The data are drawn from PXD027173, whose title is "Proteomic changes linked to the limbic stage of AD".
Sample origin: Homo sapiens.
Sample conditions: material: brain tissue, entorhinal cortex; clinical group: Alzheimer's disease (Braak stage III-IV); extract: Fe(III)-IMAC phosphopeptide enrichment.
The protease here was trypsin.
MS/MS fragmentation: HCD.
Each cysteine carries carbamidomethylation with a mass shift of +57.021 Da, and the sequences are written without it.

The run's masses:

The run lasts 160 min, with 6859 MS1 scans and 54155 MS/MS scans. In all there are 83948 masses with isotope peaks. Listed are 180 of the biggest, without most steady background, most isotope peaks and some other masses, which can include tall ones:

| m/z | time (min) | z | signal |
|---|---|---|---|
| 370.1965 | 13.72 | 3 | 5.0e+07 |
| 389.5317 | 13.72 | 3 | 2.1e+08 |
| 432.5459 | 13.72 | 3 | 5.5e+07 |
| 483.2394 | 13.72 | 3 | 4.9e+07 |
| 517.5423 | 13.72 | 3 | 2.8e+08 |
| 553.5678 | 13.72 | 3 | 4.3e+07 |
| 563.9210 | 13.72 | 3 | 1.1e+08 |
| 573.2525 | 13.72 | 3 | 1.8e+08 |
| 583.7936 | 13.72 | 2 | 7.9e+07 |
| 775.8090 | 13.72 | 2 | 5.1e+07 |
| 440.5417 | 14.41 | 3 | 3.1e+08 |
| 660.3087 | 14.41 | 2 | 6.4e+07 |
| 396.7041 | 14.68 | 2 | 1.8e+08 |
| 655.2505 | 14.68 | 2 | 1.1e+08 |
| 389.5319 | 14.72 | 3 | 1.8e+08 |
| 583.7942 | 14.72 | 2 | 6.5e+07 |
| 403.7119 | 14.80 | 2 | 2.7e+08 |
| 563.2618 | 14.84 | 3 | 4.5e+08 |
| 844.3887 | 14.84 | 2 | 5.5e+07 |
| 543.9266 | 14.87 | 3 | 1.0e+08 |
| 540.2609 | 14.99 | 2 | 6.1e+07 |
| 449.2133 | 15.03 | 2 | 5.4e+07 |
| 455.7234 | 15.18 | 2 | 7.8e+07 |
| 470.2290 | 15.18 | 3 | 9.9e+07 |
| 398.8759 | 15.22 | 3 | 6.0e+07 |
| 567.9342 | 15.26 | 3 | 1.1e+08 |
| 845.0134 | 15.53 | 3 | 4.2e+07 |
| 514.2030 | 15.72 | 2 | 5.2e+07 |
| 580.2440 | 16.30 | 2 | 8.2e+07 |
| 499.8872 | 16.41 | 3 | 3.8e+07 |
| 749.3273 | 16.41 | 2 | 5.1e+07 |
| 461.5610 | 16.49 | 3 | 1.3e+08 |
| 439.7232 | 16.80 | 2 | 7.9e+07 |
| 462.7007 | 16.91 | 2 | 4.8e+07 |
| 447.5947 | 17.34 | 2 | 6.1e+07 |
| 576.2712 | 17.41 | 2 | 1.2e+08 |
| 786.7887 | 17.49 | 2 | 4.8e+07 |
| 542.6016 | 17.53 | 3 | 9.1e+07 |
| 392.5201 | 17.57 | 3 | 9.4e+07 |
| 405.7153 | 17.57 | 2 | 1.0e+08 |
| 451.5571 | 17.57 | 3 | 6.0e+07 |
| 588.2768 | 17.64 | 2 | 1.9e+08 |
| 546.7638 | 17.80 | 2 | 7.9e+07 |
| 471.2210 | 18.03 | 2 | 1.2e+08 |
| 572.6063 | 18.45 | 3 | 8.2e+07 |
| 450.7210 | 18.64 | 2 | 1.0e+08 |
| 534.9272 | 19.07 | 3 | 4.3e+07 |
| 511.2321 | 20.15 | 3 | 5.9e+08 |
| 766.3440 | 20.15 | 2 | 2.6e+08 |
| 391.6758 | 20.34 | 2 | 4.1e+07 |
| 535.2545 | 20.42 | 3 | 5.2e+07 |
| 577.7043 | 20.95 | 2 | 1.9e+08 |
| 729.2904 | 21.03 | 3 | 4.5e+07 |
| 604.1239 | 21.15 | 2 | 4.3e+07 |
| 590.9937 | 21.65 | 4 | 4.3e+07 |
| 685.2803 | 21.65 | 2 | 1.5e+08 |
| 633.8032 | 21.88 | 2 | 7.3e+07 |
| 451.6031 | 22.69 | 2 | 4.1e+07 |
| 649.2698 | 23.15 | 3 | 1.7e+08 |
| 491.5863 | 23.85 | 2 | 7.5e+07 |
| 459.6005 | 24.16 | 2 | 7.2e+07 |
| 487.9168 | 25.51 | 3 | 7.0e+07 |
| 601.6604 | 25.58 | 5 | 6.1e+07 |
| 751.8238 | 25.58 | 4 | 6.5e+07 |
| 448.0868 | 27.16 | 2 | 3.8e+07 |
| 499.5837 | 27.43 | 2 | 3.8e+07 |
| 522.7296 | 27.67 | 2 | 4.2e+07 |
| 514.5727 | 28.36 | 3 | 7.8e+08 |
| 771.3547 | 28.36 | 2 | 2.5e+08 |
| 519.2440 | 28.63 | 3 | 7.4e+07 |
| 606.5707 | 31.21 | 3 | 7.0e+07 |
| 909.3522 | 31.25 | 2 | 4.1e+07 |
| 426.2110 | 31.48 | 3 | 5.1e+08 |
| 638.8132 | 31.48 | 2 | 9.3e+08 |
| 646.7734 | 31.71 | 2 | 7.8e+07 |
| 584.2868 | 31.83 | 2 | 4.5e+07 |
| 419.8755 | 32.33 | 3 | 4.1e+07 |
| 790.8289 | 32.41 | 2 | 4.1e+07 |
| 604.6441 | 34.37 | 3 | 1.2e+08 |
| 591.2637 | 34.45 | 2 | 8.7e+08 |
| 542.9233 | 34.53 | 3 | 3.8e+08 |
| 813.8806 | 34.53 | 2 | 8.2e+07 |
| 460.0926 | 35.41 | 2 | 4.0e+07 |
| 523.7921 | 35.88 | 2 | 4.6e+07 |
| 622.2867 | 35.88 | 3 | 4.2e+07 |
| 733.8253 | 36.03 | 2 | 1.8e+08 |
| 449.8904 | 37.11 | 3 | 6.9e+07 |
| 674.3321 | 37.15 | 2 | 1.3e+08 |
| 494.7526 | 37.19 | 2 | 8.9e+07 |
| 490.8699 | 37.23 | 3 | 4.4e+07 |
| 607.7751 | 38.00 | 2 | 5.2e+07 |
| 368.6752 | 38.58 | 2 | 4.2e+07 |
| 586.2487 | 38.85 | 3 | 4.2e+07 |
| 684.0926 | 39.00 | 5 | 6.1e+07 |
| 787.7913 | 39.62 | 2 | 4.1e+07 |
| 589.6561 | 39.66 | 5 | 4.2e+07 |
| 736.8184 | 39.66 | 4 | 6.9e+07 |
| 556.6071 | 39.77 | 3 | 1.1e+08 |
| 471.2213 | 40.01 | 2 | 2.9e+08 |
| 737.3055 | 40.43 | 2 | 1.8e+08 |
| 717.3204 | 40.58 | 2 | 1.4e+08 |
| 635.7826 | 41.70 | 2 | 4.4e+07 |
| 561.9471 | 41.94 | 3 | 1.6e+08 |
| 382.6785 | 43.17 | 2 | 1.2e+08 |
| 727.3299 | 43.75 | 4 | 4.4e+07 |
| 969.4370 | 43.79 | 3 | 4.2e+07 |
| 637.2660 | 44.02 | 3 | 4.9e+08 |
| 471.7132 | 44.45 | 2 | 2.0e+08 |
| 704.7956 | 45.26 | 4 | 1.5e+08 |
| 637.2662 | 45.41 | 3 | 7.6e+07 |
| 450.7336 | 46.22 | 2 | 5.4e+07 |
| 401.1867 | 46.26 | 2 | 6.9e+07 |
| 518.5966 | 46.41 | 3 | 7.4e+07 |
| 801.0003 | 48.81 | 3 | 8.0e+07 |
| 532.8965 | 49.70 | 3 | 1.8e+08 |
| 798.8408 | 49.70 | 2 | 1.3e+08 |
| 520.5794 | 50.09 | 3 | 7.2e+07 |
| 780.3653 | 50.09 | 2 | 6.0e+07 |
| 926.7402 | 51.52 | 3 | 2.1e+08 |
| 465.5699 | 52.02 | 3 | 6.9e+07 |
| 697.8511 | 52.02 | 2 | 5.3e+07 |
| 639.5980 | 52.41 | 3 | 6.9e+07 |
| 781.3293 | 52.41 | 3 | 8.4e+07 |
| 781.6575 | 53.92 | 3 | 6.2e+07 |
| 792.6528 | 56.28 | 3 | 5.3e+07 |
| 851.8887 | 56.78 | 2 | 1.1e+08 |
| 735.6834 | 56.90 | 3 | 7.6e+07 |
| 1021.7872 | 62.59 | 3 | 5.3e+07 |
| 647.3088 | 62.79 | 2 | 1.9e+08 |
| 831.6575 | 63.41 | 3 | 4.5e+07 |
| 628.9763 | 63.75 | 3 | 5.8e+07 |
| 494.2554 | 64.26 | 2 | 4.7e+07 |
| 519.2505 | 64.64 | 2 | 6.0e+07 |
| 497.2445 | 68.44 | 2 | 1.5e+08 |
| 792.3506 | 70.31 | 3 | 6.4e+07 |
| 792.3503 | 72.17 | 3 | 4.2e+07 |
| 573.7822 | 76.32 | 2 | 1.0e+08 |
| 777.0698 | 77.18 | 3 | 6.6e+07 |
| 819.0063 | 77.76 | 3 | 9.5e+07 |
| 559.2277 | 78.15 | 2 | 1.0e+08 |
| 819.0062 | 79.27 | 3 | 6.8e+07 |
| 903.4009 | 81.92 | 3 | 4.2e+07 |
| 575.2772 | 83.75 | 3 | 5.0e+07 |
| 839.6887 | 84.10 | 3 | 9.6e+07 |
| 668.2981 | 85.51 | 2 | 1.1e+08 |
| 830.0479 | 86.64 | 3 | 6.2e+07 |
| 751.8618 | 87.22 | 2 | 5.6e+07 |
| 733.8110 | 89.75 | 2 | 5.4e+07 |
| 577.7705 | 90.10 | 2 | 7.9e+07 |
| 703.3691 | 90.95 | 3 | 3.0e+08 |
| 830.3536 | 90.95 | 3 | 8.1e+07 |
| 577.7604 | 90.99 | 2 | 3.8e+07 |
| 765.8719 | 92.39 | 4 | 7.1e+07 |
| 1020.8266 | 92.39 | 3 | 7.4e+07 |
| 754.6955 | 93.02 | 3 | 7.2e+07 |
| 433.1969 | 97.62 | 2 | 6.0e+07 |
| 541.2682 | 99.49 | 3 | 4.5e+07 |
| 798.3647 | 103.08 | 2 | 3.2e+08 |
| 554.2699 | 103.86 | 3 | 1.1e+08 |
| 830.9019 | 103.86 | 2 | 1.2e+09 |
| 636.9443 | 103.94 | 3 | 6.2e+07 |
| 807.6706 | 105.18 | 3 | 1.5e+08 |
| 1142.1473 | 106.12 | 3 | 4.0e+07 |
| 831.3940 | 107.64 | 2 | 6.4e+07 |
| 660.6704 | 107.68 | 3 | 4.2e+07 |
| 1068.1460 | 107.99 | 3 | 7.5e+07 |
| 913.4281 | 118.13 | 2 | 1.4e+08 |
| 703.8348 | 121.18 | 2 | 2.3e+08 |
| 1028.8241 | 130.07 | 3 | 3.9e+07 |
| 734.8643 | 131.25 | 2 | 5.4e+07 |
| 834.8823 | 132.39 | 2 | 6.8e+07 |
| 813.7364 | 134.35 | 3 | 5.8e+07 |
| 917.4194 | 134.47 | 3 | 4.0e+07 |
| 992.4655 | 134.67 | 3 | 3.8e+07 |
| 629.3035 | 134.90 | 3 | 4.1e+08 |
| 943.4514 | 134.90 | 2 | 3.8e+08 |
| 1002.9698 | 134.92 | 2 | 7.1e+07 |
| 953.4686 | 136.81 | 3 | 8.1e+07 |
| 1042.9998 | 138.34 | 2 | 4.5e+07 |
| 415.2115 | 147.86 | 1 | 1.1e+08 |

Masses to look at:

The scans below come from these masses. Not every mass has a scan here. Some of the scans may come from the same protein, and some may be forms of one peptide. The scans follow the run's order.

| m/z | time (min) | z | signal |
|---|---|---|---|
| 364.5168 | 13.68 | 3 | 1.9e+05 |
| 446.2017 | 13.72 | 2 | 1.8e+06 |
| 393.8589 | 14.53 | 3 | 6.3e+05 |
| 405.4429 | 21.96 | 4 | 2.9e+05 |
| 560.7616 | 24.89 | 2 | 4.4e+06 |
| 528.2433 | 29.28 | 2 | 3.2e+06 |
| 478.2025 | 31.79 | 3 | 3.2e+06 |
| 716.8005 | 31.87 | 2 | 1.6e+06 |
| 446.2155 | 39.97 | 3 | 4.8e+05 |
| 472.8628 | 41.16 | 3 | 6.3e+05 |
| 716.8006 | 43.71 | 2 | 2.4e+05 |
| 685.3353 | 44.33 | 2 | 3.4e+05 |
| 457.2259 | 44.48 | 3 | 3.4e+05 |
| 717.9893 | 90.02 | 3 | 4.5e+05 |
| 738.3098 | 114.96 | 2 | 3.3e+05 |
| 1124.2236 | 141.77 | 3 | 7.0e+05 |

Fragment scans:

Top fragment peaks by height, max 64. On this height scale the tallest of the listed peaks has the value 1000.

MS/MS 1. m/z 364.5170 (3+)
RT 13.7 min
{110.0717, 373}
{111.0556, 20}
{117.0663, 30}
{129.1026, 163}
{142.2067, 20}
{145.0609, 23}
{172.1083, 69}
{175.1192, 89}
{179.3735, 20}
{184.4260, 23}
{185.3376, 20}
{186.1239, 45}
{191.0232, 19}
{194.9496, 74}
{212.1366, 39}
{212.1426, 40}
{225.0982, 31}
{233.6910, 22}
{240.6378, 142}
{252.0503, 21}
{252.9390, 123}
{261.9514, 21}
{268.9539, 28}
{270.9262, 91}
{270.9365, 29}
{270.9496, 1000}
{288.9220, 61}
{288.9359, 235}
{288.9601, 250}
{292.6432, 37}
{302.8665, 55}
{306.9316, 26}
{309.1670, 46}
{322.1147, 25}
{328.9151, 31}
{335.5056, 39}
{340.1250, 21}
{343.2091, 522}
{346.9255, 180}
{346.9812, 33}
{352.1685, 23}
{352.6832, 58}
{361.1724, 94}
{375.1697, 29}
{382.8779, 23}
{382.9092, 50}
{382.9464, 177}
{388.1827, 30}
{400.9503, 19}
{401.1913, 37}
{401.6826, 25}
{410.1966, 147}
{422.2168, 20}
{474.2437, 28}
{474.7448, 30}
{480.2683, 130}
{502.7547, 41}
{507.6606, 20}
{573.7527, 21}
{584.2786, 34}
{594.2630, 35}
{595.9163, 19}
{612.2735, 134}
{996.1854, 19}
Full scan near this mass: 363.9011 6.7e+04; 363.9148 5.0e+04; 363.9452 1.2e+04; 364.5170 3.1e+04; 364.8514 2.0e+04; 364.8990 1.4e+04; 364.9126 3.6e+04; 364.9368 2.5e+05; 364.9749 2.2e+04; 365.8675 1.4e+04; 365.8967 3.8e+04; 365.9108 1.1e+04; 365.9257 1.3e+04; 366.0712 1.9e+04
Interpreted peaks:
- y1, 175.1192
- y3, 343.2091
- y3 2+, 172.1083
- y4, 480.2683
- y4 2+, 240.6378
- y5 2+, 309.1670
- y6 2+, 352.6832
- y7 2+, 410.1966
- y8 2+, 474.2437
- y9 2+, 502.7547
- y9 3+, 335.5056
- b2, 145.0609
- b4, 388.1827
- b6, 612.2735
- b7 2+, 375.1697
- y7-H2O 2+, 401.1913
- y7-NH3 2+, 401.6826
- b6-H2O, 594.2630
- a2, 117.0663
- a6, 584.2786
- internal-DSH-H2O, 322.1147
- internal-DSH, 340.1250
- Imm-H, 110.0717
- y8 2+ 13C, 474.7448
Peptide candidates:
#1 SGKDSHHPAR (0.99)

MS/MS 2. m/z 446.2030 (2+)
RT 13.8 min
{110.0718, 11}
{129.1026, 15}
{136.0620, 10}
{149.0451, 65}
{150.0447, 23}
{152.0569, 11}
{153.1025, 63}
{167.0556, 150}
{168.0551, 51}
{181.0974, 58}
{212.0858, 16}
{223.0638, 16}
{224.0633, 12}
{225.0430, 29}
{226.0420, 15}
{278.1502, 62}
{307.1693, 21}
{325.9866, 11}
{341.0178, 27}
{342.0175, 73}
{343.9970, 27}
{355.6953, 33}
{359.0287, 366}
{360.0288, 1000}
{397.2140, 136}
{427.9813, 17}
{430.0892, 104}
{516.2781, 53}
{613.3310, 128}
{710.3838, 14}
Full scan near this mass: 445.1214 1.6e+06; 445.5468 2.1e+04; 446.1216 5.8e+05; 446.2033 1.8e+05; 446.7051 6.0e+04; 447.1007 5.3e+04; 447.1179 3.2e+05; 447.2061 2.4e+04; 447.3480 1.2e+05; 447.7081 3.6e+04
Interpreted peaks:
- y5, 516.2781
- y6, 613.3310
- y6 2+, 307.1693
- y7, 710.3838
- y7 2+, 355.6953
- y1-H2O, 129.1026
- b2-H3PO4, 181.0974
- b3-H3PO4, 278.1502
- precursor-H3PO4 2+, 397.2140
Peptide candidates:
#1 T[+79.9663]PPPSQGK (0.90)

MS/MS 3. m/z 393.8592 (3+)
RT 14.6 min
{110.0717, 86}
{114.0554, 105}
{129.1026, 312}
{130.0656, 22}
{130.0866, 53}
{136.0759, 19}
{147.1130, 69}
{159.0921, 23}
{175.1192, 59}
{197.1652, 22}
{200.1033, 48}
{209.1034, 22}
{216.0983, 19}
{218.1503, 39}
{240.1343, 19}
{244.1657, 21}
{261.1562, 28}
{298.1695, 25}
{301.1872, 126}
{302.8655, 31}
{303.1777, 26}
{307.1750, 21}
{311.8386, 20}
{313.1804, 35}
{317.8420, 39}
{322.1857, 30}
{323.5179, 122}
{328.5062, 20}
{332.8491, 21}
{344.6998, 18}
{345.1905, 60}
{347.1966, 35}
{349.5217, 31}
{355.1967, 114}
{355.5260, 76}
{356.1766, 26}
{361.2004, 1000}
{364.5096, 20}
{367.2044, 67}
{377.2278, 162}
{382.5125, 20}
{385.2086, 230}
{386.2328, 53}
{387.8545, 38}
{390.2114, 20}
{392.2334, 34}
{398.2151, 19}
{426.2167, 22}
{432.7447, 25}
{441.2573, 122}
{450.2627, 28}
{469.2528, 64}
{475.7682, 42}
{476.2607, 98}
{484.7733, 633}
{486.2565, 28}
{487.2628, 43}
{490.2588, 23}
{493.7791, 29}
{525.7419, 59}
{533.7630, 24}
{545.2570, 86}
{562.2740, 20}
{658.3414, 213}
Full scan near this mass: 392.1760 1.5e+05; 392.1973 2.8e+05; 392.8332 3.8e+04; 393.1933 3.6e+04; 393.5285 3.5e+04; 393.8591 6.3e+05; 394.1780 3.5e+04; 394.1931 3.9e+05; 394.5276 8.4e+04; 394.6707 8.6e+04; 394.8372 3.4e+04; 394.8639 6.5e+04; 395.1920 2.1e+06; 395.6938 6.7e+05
Interpreted peaks:
- y1, 175.1192
- y2, 303.1777
- y6 2+, 426.2167
- y8 2+, 533.7630
- y8 3+, 356.1766
- b1, 114.0554
- b5 2+, 307.1750
- y4-H3PO4, 469.2528
- y5-H3PO4 2+, 313.1804
- y6-H3PO4 2+, 377.2278
- y7-H3PO4 2+, 441.2573
- y8-H3PO4 2+, 484.7733
- b5-H2O 2+, 298.1695
- b7-H3PO4 2+, 390.2114
- precursor-H3PO4 3+, 361.2004
- precursor-H2O 3+, 387.8545
- internal-SQ, 216.0983
Peptide candidates:
#1 [+42.0106]-ASQKRPS[+79.9663]QR (0.65)
#2 [+42.0106]-AS[+79.9663]QKRPSQR (0.30)

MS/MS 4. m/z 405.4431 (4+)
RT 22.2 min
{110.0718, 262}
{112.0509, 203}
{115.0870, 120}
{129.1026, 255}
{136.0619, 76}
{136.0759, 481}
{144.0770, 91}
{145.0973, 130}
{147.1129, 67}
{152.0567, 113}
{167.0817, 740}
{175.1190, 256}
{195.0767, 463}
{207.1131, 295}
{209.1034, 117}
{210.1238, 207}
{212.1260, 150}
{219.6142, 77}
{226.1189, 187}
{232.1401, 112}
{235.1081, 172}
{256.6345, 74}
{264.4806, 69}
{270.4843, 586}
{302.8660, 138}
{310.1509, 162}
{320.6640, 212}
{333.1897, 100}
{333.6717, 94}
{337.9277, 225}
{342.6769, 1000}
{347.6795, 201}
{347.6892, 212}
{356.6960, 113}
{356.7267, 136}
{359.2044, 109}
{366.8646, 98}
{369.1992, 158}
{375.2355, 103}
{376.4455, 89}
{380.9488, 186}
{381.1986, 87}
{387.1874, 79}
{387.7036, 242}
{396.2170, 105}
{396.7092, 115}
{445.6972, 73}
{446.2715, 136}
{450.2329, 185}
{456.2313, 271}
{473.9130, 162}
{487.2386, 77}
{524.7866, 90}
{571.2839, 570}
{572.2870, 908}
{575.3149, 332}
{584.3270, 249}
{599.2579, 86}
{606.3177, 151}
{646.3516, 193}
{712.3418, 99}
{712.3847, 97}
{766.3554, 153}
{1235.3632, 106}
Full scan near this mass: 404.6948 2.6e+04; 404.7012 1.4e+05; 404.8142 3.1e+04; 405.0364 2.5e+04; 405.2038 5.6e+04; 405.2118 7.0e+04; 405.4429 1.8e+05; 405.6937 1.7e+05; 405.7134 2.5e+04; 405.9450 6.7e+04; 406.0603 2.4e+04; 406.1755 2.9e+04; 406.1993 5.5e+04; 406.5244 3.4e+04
Interpreted peaks:
- y1, 175.1190
- y2, 232.1401
- y3, 369.1992
- y4, 456.2313
- y5, 584.3270
- y6, 712.3847
- y6 2+, 356.6960
- y7 3+, 270.4843
- b3, 310.1509
- y4-H2O 2+, 219.6142
- y6-H2O 2+, 347.6892
- y7-H2O 2+, 396.2170
- y7-NH3 2+, 396.7092
- y10-H3PO4 2+, 524.7866
- y11-H3PO4 2+, 606.3177
- b6-H3PO4, 599.2579
- b7-H3PO4, 712.3418
- a2, 145.0973
- precursor-H3PO4 4+, 380.9488
- Imm-H, 110.0718
- Imm-Y, 136.0759
- precursor-H3PO4 4+ 13C, 381.1986
Peptide candidates:
#1 TAHYGS[+79.9663]LPQKSHGR (0.99)

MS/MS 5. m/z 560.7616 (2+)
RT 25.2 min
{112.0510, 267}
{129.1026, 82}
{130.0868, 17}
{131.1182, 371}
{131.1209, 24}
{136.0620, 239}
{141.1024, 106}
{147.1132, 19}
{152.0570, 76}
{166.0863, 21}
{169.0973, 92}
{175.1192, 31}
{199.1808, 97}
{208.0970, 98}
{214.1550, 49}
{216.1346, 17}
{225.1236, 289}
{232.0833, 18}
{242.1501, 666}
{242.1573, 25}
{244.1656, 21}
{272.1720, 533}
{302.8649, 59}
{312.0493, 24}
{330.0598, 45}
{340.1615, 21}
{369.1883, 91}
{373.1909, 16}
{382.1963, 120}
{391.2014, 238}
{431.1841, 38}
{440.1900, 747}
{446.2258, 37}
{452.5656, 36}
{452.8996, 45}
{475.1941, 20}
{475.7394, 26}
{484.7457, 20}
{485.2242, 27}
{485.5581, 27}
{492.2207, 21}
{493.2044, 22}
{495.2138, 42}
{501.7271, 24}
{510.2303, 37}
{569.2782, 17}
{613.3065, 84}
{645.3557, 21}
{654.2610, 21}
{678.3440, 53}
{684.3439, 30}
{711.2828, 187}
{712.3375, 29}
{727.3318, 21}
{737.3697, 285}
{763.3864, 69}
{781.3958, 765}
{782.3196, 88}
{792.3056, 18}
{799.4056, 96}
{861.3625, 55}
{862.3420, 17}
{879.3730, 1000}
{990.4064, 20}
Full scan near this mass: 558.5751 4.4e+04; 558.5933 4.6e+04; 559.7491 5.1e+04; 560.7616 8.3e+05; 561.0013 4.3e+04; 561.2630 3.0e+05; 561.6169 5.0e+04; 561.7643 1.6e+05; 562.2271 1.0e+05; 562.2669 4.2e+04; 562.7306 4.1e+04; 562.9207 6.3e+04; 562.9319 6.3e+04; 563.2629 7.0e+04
Interpreted peaks:
- y1, 175.1192
- y2, 272.1720
- y5, 654.2610
- y6, 711.2828
- y7, 782.3196
- y8, 879.3730
- y8 2+, 440.1900
- b2, 242.1501
- y6-H3PO4, 613.3065
- y7-H3PO4, 684.3439
- y8-H3PO4, 781.3958
- y8-H2O, 861.3625
- y8-NH3, 862.3420
- y8-H3PO4 2+, 391.2014
- y8-H2O 2+, 431.1841
- y9-NH3, 990.4064
- y9-H2O 2+, 495.2138
- b2-NH3, 225.1236
- a2, 214.1550
- internal-PA-CO, 141.1024
- internal-PA, 169.0973
- internal-PAGN, 340.1615
Peptide candidates:
#1 IQPAGNTS[+79.9663]PR (0.95)

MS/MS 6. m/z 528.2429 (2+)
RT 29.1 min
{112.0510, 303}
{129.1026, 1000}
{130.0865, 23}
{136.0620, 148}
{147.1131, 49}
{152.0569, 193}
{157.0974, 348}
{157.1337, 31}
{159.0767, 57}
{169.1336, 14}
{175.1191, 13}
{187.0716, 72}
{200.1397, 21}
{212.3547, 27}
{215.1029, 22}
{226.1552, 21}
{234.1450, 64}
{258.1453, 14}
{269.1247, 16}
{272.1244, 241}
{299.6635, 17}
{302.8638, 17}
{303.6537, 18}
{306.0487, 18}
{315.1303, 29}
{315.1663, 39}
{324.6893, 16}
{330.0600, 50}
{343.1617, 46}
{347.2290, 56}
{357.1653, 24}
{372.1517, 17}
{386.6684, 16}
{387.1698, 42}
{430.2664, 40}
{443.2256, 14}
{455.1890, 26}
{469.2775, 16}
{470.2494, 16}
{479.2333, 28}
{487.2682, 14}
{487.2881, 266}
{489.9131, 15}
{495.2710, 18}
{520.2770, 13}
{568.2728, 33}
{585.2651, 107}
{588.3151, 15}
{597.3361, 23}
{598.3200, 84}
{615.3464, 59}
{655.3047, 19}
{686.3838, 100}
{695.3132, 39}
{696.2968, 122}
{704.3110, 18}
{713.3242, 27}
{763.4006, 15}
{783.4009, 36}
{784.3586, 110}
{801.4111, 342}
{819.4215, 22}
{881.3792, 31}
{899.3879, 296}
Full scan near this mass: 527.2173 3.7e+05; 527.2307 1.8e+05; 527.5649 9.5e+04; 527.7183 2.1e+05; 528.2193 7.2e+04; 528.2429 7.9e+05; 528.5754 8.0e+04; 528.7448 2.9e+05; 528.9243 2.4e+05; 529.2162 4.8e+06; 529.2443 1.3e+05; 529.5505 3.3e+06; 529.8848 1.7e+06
Interpreted peaks:
- y1, 147.1131
- y2, 234.1450
- y3, 347.2290
- y5, 585.2651
- y6, 713.3242
- y6 2+, 357.1653
- y7, 784.3586
- y8, 899.3879
- b2, 157.0974
- b3, 272.1244
- b4, 343.1617
- y1-NH3, 130.0865
- y4-H3PO4, 430.2664
- y5-H3PO4, 487.2881
- y6-H3PO4, 615.3464
- y6-H2O, 695.3132
- y6-NH3, 696.2968
- y7-H3PO4, 686.3838
- y8-H3PO4, 801.4111
- y8-H2O, 881.3792
- a2, 129.1026
- a4, 315.1663
- internal-DA-CO, 159.0767
- internal-DA, 187.0716
- internal-VD, 215.1029
- internal-DAQ, 315.1303
- internal-DAQG, 372.1517
Peptide candidates:
#1 GVDAQGT[+79.9663]LSK (0.99)

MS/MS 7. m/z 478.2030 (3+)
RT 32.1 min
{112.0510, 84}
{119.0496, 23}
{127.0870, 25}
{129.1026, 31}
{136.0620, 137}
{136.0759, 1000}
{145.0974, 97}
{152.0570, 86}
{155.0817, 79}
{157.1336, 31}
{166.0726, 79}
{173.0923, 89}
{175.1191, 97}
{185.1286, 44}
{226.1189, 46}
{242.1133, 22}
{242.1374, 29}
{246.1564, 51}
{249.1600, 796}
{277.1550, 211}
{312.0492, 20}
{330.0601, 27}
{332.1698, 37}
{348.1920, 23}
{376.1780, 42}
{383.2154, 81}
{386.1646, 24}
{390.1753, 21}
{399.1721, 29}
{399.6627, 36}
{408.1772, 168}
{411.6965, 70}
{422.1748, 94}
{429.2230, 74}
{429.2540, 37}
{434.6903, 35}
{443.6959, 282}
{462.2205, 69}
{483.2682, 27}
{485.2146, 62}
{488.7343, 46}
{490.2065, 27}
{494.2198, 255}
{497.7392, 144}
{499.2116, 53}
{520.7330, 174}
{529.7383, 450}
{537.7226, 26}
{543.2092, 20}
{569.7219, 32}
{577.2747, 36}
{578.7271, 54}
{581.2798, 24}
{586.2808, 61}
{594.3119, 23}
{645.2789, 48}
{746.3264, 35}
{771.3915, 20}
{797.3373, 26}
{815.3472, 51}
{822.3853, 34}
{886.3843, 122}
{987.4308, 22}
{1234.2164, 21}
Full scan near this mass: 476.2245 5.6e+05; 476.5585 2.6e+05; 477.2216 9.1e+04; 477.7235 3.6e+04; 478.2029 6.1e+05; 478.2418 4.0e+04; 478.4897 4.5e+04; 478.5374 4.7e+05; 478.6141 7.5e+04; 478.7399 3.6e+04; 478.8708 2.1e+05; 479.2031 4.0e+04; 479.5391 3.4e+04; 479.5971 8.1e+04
Interpreted peaks:
- y1, 175.1191
- y2, 246.1564
- y3, 383.2154
- y5, 645.2789
- y6, 746.3264
- y9 2+, 543.2092
- y10 2+, 578.7271
- b2, 277.1550
- b3, 348.1920
- y5-CH4SO, 581.2798
- y7-H3PO4, 815.3472
- y7-H3PO4 2+, 408.1772
- y8-H3PO4, 886.3843
- y8-H3PO4 2+, 443.6959
- y9-H3PO4, 987.4308
- y9-H3PO4 2+, 494.2198
- y10-H3PO4 2+, 529.7383
- y10-H2O 2+, 569.7219
- y11-H3PO4 2+, 586.2808
- a2, 249.1600
- internal-AT-CO, 145.0974
- internal-AT-H2O, 155.0817
- internal-LA-CO, 157.1336
- internal-AT, 173.0923
- internal-LA, 185.1286
- Imm-Y, 136.0759
Peptide candidates:
#1 YLATAS[+79.9663]TM[+15.9949]DHAR (0.98)

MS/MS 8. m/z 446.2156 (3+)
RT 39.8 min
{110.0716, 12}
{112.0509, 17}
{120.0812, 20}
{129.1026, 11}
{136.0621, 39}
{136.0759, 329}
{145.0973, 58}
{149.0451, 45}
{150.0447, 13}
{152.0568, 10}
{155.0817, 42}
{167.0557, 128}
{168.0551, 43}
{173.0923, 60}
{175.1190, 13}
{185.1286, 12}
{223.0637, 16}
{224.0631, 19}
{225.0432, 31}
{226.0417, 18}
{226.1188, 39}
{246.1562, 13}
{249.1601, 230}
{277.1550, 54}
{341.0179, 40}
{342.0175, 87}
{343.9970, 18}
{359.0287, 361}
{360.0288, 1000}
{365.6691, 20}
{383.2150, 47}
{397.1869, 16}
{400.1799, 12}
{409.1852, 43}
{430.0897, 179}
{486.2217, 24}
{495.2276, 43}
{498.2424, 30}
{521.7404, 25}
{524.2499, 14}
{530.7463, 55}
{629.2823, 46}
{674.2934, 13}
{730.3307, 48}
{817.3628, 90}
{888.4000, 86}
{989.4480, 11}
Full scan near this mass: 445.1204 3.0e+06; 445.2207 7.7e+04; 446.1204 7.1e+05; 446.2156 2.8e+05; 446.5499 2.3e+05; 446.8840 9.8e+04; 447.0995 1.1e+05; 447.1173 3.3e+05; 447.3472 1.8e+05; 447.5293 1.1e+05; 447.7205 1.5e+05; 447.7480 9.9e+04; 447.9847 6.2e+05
Relative to scan 7, this peptide measures about 95.96 Da lighter. Recurring here: that scan's b2, y1, y2 and y3. Shifted by that mass, divided by the ion's charge: scan 7's y9 2+ to 495.2276, y10 2+ to 530.7463.
Interpreted peaks:
- y1, 175.1190
- y2, 246.1562
- y3, 383.2150
- y4, 498.2424
- y5, 629.2823
- y6, 730.3307
- y6 2+, 365.6691
- y7, 817.3628
- y7 2+, 409.1852
- y8, 888.4000
- y9, 989.4480
- y9 2+, 495.2276
- y10 2+, 530.7463
- b2, 277.1550
- y7-H2O 2+, 400.1799
- y9-H2O 2+, 486.2217
- y10-H2O 2+, 521.7404
- a2, 249.1601
- Imm-H, 110.0716
- Imm-Y, 136.0759
Peptide candidates:
#1 YLATASTMDHAR (0.99)

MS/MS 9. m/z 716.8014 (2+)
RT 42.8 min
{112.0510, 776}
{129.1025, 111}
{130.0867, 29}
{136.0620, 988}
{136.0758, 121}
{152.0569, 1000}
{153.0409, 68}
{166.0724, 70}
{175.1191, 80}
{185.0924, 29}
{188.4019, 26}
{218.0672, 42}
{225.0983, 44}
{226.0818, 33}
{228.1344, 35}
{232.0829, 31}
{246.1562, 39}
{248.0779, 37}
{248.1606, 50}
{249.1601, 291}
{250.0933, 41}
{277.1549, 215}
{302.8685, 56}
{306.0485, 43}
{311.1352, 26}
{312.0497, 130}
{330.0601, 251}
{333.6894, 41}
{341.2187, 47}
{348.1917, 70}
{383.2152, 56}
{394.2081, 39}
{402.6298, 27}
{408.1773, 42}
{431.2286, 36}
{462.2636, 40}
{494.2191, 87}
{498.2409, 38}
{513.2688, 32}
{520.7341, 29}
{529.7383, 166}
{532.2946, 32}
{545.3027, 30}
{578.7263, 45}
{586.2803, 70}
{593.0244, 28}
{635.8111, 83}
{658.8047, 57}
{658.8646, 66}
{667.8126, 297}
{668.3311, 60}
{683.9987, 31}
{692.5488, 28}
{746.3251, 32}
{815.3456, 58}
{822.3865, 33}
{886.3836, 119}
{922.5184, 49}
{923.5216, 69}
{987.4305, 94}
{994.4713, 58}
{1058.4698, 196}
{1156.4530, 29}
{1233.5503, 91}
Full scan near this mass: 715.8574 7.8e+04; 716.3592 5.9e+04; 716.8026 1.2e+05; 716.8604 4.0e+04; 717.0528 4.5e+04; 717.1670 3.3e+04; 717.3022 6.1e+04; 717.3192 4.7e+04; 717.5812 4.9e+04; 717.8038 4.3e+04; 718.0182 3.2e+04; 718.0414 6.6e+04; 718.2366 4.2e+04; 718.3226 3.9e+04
The same neutral mass as scan 7, at another charge, but 11 min later. Shared peaks include scan 7's b2, b3, y1, y2, y3, y6 and y10 2+.
Interpreted peaks:
- y1, 175.1191
- y2, 246.1562
- y3, 383.2152
- y4, 498.2409
- y6, 746.3251
- y10, 1156.4530
- y10 2+, 578.7263
- b2, 277.1549
- b3, 348.1917
- y7-H3PO4, 815.3456
- y7-H3PO4 2+, 408.1773
- y8-H3PO4, 886.3836
- y9-H3PO4, 987.4305
- y9-H3PO4 2+, 494.2191
- y10-H3PO4, 1058.4698
- y10-H3PO4 2+, 529.7383
- y11-H3PO4 2+, 586.2803
- b4-H2O, 431.2286
- a2, 249.1601
- precursor-H3PO4 2+, 667.8126
- Imm-Y, 136.0758
Peptide candidates:
#1 YLATAS[+79.9663]TM[+15.9949]DHAR (0.95)

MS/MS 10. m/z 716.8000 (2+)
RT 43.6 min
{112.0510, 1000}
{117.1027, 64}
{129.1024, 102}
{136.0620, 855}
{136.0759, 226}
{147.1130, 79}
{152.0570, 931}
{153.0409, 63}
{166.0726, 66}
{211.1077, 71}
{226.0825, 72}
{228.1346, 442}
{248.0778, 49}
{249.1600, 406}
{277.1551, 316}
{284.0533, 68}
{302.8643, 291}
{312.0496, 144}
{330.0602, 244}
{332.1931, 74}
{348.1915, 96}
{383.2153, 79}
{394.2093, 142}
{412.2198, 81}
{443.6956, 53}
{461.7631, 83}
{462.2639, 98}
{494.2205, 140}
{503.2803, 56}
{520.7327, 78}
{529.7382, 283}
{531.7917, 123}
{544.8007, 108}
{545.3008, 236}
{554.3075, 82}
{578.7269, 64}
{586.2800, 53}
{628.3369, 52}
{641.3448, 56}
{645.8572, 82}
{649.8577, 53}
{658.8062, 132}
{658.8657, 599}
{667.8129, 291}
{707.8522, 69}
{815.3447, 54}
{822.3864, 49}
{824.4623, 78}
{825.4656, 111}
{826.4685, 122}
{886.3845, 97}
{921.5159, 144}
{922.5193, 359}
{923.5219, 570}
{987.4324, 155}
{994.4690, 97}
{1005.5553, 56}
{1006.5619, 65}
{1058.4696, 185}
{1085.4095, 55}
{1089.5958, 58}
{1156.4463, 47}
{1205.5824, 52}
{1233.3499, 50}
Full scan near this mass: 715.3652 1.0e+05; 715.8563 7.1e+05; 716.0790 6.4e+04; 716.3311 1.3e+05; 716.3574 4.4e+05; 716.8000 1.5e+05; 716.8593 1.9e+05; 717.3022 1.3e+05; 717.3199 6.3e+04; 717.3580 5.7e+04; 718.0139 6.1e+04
Same neutral mass as scan 7, in a different charge state, but 12 min later. Recurring here: that scan's b2, b3, y3 and y10 2+.
Interpreted peaks:
- y3, 383.2153
- y9, 1085.4095
- y10, 1156.4463
- y10 2+, 578.7269
- b2, 277.1551
- b3, 348.1915
- y7-H3PO4, 815.3447
- y8-H3PO4, 886.3845
- y8-H3PO4 2+, 443.6956
- y9-H3PO4, 987.4324
- y9-H3PO4 2+, 494.2205
- y10-H3PO4, 1058.4696
- y10-H3PO4 2+, 529.7382
- y11-H3PO4 2+, 586.2800
- a2, 249.1600
- precursor-H3PO4 2+, 667.8129
- Imm-Y, 136.0759
Peptide candidates:
#1 YLATAS[+79.9663]TM[+15.9949]DHAR (0.80)
#2 YLATAST[+79.9663]M[+15.9949]DHAR (0.20)

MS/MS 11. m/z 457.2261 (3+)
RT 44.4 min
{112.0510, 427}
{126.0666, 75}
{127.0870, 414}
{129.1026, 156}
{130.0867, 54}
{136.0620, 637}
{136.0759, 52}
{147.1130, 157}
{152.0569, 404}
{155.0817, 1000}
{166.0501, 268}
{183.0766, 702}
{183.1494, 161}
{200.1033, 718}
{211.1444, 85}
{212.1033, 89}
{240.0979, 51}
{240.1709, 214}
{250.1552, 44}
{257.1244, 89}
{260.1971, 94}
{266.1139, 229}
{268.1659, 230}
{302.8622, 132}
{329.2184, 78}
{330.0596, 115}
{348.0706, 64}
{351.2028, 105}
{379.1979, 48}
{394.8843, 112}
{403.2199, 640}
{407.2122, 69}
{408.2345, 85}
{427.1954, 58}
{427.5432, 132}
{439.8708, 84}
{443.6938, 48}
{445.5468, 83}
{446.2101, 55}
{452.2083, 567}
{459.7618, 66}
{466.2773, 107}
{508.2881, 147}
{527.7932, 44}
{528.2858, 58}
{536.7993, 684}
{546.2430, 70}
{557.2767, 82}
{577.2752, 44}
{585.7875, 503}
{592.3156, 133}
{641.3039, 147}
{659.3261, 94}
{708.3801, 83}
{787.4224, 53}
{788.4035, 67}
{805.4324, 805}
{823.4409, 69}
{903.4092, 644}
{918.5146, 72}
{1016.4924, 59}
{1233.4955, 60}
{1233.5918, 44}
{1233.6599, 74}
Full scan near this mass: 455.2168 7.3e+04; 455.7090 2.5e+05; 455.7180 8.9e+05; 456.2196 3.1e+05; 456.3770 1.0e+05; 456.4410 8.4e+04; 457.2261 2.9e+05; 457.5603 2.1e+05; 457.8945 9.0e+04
Interpreted peaks:
- y1, 147.1130
- y2, 260.1971
- y3, 427.1954
- y7, 903.4092
- y7 2+, 452.2083
- y8, 1016.4924
- y9 2+, 557.2767
- y10 2+, 585.7875
- b2, 200.1033
- b3, 257.1244
- y1-H2O, 129.1026
- y1-NH3, 130.0867
- y3-H3PO4, 329.2184
- y4-H3PO4, 466.2773
- y4-H2O, 546.2430
- y6-H3PO4, 708.3801
- y7-H3PO4, 805.4324
- y7-H3PO4 2+, 403.2199
- y7-NH3 2+, 443.6938
- y8-H3PO4, 918.5146
- y8-H3PO4 2+, 459.7618
- y9-H3PO4 2+, 508.2881
- y10-H3PO4 2+, 536.7993
- y10-NH3 2+, 577.2752
- y11-NH3 2+, 641.3039
- b2-NH3, 183.0766
- b3-NH3, 240.0979
- b8-H2O, 788.4035
- internal-GP-CO, 127.0870
- internal-GP, 155.0817
- internal-PL-CO, 183.1494
- internal-PL, 211.1444
- internal-PN, 212.1033
- internal-GPL, 268.1659
Peptide candidates:
#1 AQGPLPNQHS[+79.9663]LK (0.99)

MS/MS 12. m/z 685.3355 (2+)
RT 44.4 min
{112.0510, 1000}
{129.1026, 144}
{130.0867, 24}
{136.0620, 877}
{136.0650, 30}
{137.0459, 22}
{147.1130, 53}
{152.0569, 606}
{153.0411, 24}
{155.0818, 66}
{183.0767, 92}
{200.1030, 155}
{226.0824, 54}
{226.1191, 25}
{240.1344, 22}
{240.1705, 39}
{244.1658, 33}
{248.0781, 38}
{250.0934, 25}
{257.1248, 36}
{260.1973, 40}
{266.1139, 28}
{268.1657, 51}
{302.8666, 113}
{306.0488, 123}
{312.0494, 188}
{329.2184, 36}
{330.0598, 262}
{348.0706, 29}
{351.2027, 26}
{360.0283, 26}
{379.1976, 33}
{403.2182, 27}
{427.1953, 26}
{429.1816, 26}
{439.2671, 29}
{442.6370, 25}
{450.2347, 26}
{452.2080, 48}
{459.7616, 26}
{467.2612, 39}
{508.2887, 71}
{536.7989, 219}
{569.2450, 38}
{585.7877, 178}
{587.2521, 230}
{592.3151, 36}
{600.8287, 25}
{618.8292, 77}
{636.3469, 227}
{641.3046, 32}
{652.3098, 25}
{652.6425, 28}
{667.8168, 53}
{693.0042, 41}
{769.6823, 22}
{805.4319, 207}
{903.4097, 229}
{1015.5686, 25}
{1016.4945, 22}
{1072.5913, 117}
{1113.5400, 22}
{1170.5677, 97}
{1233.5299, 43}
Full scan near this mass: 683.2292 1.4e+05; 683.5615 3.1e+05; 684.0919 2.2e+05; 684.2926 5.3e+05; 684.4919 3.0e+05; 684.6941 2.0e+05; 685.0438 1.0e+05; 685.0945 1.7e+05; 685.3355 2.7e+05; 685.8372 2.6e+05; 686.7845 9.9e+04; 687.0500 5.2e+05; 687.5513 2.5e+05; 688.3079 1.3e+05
Same neutral mass as scan 11, in a different charge state and at about the same time. Shared peaks include scan 11's b3, y1, y2, y3, y7, y7 2+, y8 and y10 2+.
Interpreted peaks:
- y1, 147.1130
- y2, 260.1973
- y3, 427.1953
- y7, 903.4097
- y7 2+, 452.2080
- y8, 1016.4945
- y9, 1113.5400
- y10, 1170.5677
- y10 2+, 585.7877
- b2, 200.1030
- b3, 257.1248
- b5, 467.2612
- y1-H2O, 129.1026
- y1-NH3, 130.0867
- y3-H3PO4, 329.2184
- y7-H3PO4, 805.4319
- y7-H3PO4 2+, 403.2182
- y8-H3PO4 2+, 459.7616
- y9-H3PO4, 1015.5686
- y9-H3PO4 2+, 508.2887
- y10-H3PO4, 1072.5913
- y10-H3PO4 2+, 536.7989
- y11-H3PO4 2+, 600.8287
- y11-NH3 2+, 641.3046
- b2-NH3, 183.0767
- b5-NH3, 450.2347
- a5, 439.2671
- precursor-H3PO4 2+, 636.3469
- internal-GPL, 268.1657
Peptide candidates:
#1 AQGPLPNQHS[+79.9663]LK (0.99)

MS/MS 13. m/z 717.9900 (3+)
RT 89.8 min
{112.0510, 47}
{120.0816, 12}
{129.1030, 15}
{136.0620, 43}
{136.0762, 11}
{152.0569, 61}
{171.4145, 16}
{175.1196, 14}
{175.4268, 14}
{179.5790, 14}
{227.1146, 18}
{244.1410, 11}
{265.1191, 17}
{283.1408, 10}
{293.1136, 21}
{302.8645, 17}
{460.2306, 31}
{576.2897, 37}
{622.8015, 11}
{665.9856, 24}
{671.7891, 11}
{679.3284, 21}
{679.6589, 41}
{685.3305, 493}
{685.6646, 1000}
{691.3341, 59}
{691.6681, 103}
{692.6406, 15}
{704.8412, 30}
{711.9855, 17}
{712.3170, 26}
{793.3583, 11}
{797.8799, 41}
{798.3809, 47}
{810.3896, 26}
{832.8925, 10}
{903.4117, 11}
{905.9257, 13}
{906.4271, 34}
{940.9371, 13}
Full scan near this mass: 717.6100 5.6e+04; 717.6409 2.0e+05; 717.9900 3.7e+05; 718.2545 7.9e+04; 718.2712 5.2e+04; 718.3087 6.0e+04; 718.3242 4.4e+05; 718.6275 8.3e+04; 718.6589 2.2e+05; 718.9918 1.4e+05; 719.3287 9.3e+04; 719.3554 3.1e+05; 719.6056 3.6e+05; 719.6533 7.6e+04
Interpreted peaks:
- y1, 175.1196
- y8, 810.3896
- y11 2+, 576.2897
- y14 2+, 704.8412
- y15 2+, 797.8799
- b2, 244.1410
- b11 2+, 671.7891
- y8-NH3, 793.3583
- y17-H3PO4 2+, 905.9257
- b2-NH3, 227.1146
- b4-H3PO4, 460.2306
- b8-H3PO4, 903.4117
- b11-H3PO4 2+, 622.8015
- precursor-H3PO4 3+, 685.3305
- precursor-H2O 3+, 711.9855
- precursor-NH3 3+, 712.3170
- Imm-F, 120.0816
- Imm-Y, 136.0762
- precursor-H3PO4 3+ 13C, 685.6646
- y15 2+ 13C, 798.3809
Peptide candidates:
#1 SRFS[+79.9663]WGAEGQRPGFGYGGR (0.90)

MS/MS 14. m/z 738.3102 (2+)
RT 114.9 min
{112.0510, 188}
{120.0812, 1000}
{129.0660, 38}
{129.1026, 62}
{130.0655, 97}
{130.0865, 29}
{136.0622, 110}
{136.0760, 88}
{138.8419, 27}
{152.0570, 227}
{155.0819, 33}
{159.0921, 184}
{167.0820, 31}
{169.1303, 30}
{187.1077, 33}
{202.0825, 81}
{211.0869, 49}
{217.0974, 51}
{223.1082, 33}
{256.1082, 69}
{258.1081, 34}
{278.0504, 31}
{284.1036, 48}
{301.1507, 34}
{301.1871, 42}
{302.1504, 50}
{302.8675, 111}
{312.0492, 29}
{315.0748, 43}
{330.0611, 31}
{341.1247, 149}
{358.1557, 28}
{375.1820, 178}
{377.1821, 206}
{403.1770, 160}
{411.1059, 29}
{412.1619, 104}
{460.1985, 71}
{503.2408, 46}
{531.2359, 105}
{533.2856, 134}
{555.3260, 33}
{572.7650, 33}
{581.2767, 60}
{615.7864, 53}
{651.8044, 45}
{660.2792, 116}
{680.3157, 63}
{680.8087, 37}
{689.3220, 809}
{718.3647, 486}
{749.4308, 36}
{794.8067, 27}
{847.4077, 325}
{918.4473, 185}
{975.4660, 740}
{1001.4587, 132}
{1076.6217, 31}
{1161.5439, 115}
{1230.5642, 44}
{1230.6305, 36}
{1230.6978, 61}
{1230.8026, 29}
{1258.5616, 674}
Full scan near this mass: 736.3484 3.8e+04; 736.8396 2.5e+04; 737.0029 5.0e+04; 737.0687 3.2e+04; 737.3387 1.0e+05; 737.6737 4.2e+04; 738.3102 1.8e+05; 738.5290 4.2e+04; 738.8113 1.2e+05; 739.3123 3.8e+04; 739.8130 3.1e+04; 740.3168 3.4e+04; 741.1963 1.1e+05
Interpreted peaks:
- y2, 223.1082
- y4, 377.1821
- y5, 533.2856
- y7, 718.3647
- y8, 847.4077
- y9, 918.4473
- y10, 975.4660
- y11, 1161.5439
- y11 2+, 581.2767
- b2, 315.0748
- y11-NH3 2+, 572.7650
- y12-H3PO4, 1230.5642
- y12-H3PO4 2+, 615.7864
- b2-H3PO4, 217.0974
- b3-H3PO4, 403.1770
- b4-H3PO4, 460.1985
- b5-H3PO4, 531.2359
- b6-H3PO4, 660.2792
- b9-H3PO4, 1001.4587
- b12-H3PO4 2+, 651.8044
- precursor-H3PO4 2+, 689.3220
- internal-GA, 129.0660
- internal-PG, 155.0819
- internal-GAE, 258.1081
- internal-PGF, 302.1504
- internal-S[+79.9663]WG, 411.1059
- Imm-F, 120.0812
- Imm-W, 159.0921
Peptide candidates:
#1 FS[+79.9663]WGAEGQRPGFG (0.99)

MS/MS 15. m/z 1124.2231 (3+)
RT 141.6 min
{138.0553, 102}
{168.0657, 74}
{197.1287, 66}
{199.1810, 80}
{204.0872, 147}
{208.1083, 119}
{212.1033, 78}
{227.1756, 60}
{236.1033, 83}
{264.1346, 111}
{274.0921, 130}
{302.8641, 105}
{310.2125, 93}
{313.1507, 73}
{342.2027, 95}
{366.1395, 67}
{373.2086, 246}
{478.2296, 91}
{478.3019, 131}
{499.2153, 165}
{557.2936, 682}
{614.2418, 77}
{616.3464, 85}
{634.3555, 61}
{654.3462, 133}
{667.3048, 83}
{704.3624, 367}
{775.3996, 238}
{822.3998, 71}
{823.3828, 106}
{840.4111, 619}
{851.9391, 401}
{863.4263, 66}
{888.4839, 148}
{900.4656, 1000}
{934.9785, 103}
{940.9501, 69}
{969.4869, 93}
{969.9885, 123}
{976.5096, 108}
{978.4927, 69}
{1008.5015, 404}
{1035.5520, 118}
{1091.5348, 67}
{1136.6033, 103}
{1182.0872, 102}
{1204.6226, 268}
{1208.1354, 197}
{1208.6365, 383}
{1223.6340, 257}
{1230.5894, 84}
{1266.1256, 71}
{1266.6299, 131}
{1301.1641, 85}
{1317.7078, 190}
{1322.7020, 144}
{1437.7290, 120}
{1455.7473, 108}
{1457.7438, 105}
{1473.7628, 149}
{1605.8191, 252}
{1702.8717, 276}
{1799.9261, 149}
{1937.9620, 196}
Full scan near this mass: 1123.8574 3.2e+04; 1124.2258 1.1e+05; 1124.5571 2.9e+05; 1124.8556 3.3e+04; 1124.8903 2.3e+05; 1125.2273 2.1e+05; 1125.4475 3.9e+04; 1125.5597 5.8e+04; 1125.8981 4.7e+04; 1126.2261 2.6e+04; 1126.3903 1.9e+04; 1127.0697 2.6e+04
Interpreted peaks:
- y3, 373.2086
- y5, 557.2936
- y6, 704.3624
- y7, 775.3996
- y8, 888.4839
- y9, 1035.5520
- y10, 1136.6033
- y11, 1223.6340
- y12, 1322.7020
- y13, 1437.7290
- y15, 1605.8191
- y16, 1702.8717
- y16 2+, 851.9391
- y17, 1799.9261
- y17 2+, 900.4656
- y22 2+, 1182.0872
- y24 2+, 1266.1256
- b2, 227.1756
- b3, 342.2027
- b6, 654.3462
- b8, 840.4111
- b10, 1008.5015
- b12, 1204.6226
- b13, 1317.7078
- y18-H3PO4 2+, 934.9785
- y19-H3PO4 2+, 978.4927
- b8-H2O, 822.3998
- b8-NH3, 823.3828
- b15-H3PO4, 1473.7628
- a2, 199.1810
- internal-PV, 197.1287
- internal-PN, 212.1033
- internal-PVL, 310.2125
- internal-PNT, 313.1507
- internal-PPPAD, 478.2296
- internal-PAPVL, 478.3019
- internal-PNTGE, 499.2153
- y24 2+ 13C, 1266.6299
Peptide candidates:
#1 ILDPNTGEPAPVLSS[+79.9663]PPPADVSTFLAFPSPEK (0.95)

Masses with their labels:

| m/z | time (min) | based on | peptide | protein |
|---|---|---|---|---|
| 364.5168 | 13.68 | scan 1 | SGKDSHHPAR | MBP |
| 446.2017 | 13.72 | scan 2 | T[+79.9663]PPPSQGK | MBP |
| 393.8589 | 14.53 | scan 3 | [+42.0106]-ASQKRPS[+79.9663]QR (site uncertain) | MBP |
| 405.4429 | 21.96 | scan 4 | TAHYGS[+79.9663]LPQKSHGR | MBP |
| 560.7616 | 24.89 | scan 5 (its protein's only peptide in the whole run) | IQPAGNTS[+79.9663]PR | CSNK1E (rests on one peptide) |
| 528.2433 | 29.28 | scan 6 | GVDAQGT[+79.9663]LSK | MBP |
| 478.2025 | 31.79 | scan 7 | YLATAS[+79.9663]TM[+15.9949]DHAR | MBP |
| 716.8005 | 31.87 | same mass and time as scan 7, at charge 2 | YLATAS[+79.9663]TM[+15.9949]DHAR | MBP |
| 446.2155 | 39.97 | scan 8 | YLATASTMDHAR | MBP |
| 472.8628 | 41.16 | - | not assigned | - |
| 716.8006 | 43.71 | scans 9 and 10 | YLATAS[+79.9663]TM[+15.9949]DHAR | MBP |
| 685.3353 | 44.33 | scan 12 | AQGPLPNQHS[+79.9663]LK | AMOT |
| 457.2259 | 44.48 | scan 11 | AQGPLPNQHS[+79.9663]LK | AMOT |
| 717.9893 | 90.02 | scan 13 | SRFS[+79.9663]WGAEGQRPGFGYGGR | MBP |
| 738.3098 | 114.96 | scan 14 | FS[+79.9663]WGAEGQRPGFG | MBP |
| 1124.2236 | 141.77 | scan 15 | ILDPNTGEPAPVLSS[+79.9663]PPPADVSTFLAFPSPEK | RANGAP1 |

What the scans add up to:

- Scans 1, 2, 3, 4, 6, 7, 8, 9, 10, 13 and 14: 8 peptides of Myelin basic protein (MBP, P02686). These scans cover residues 135-143, 148-159, 190-213, 232-239, 246-264 and 277-286 of its 304 residues.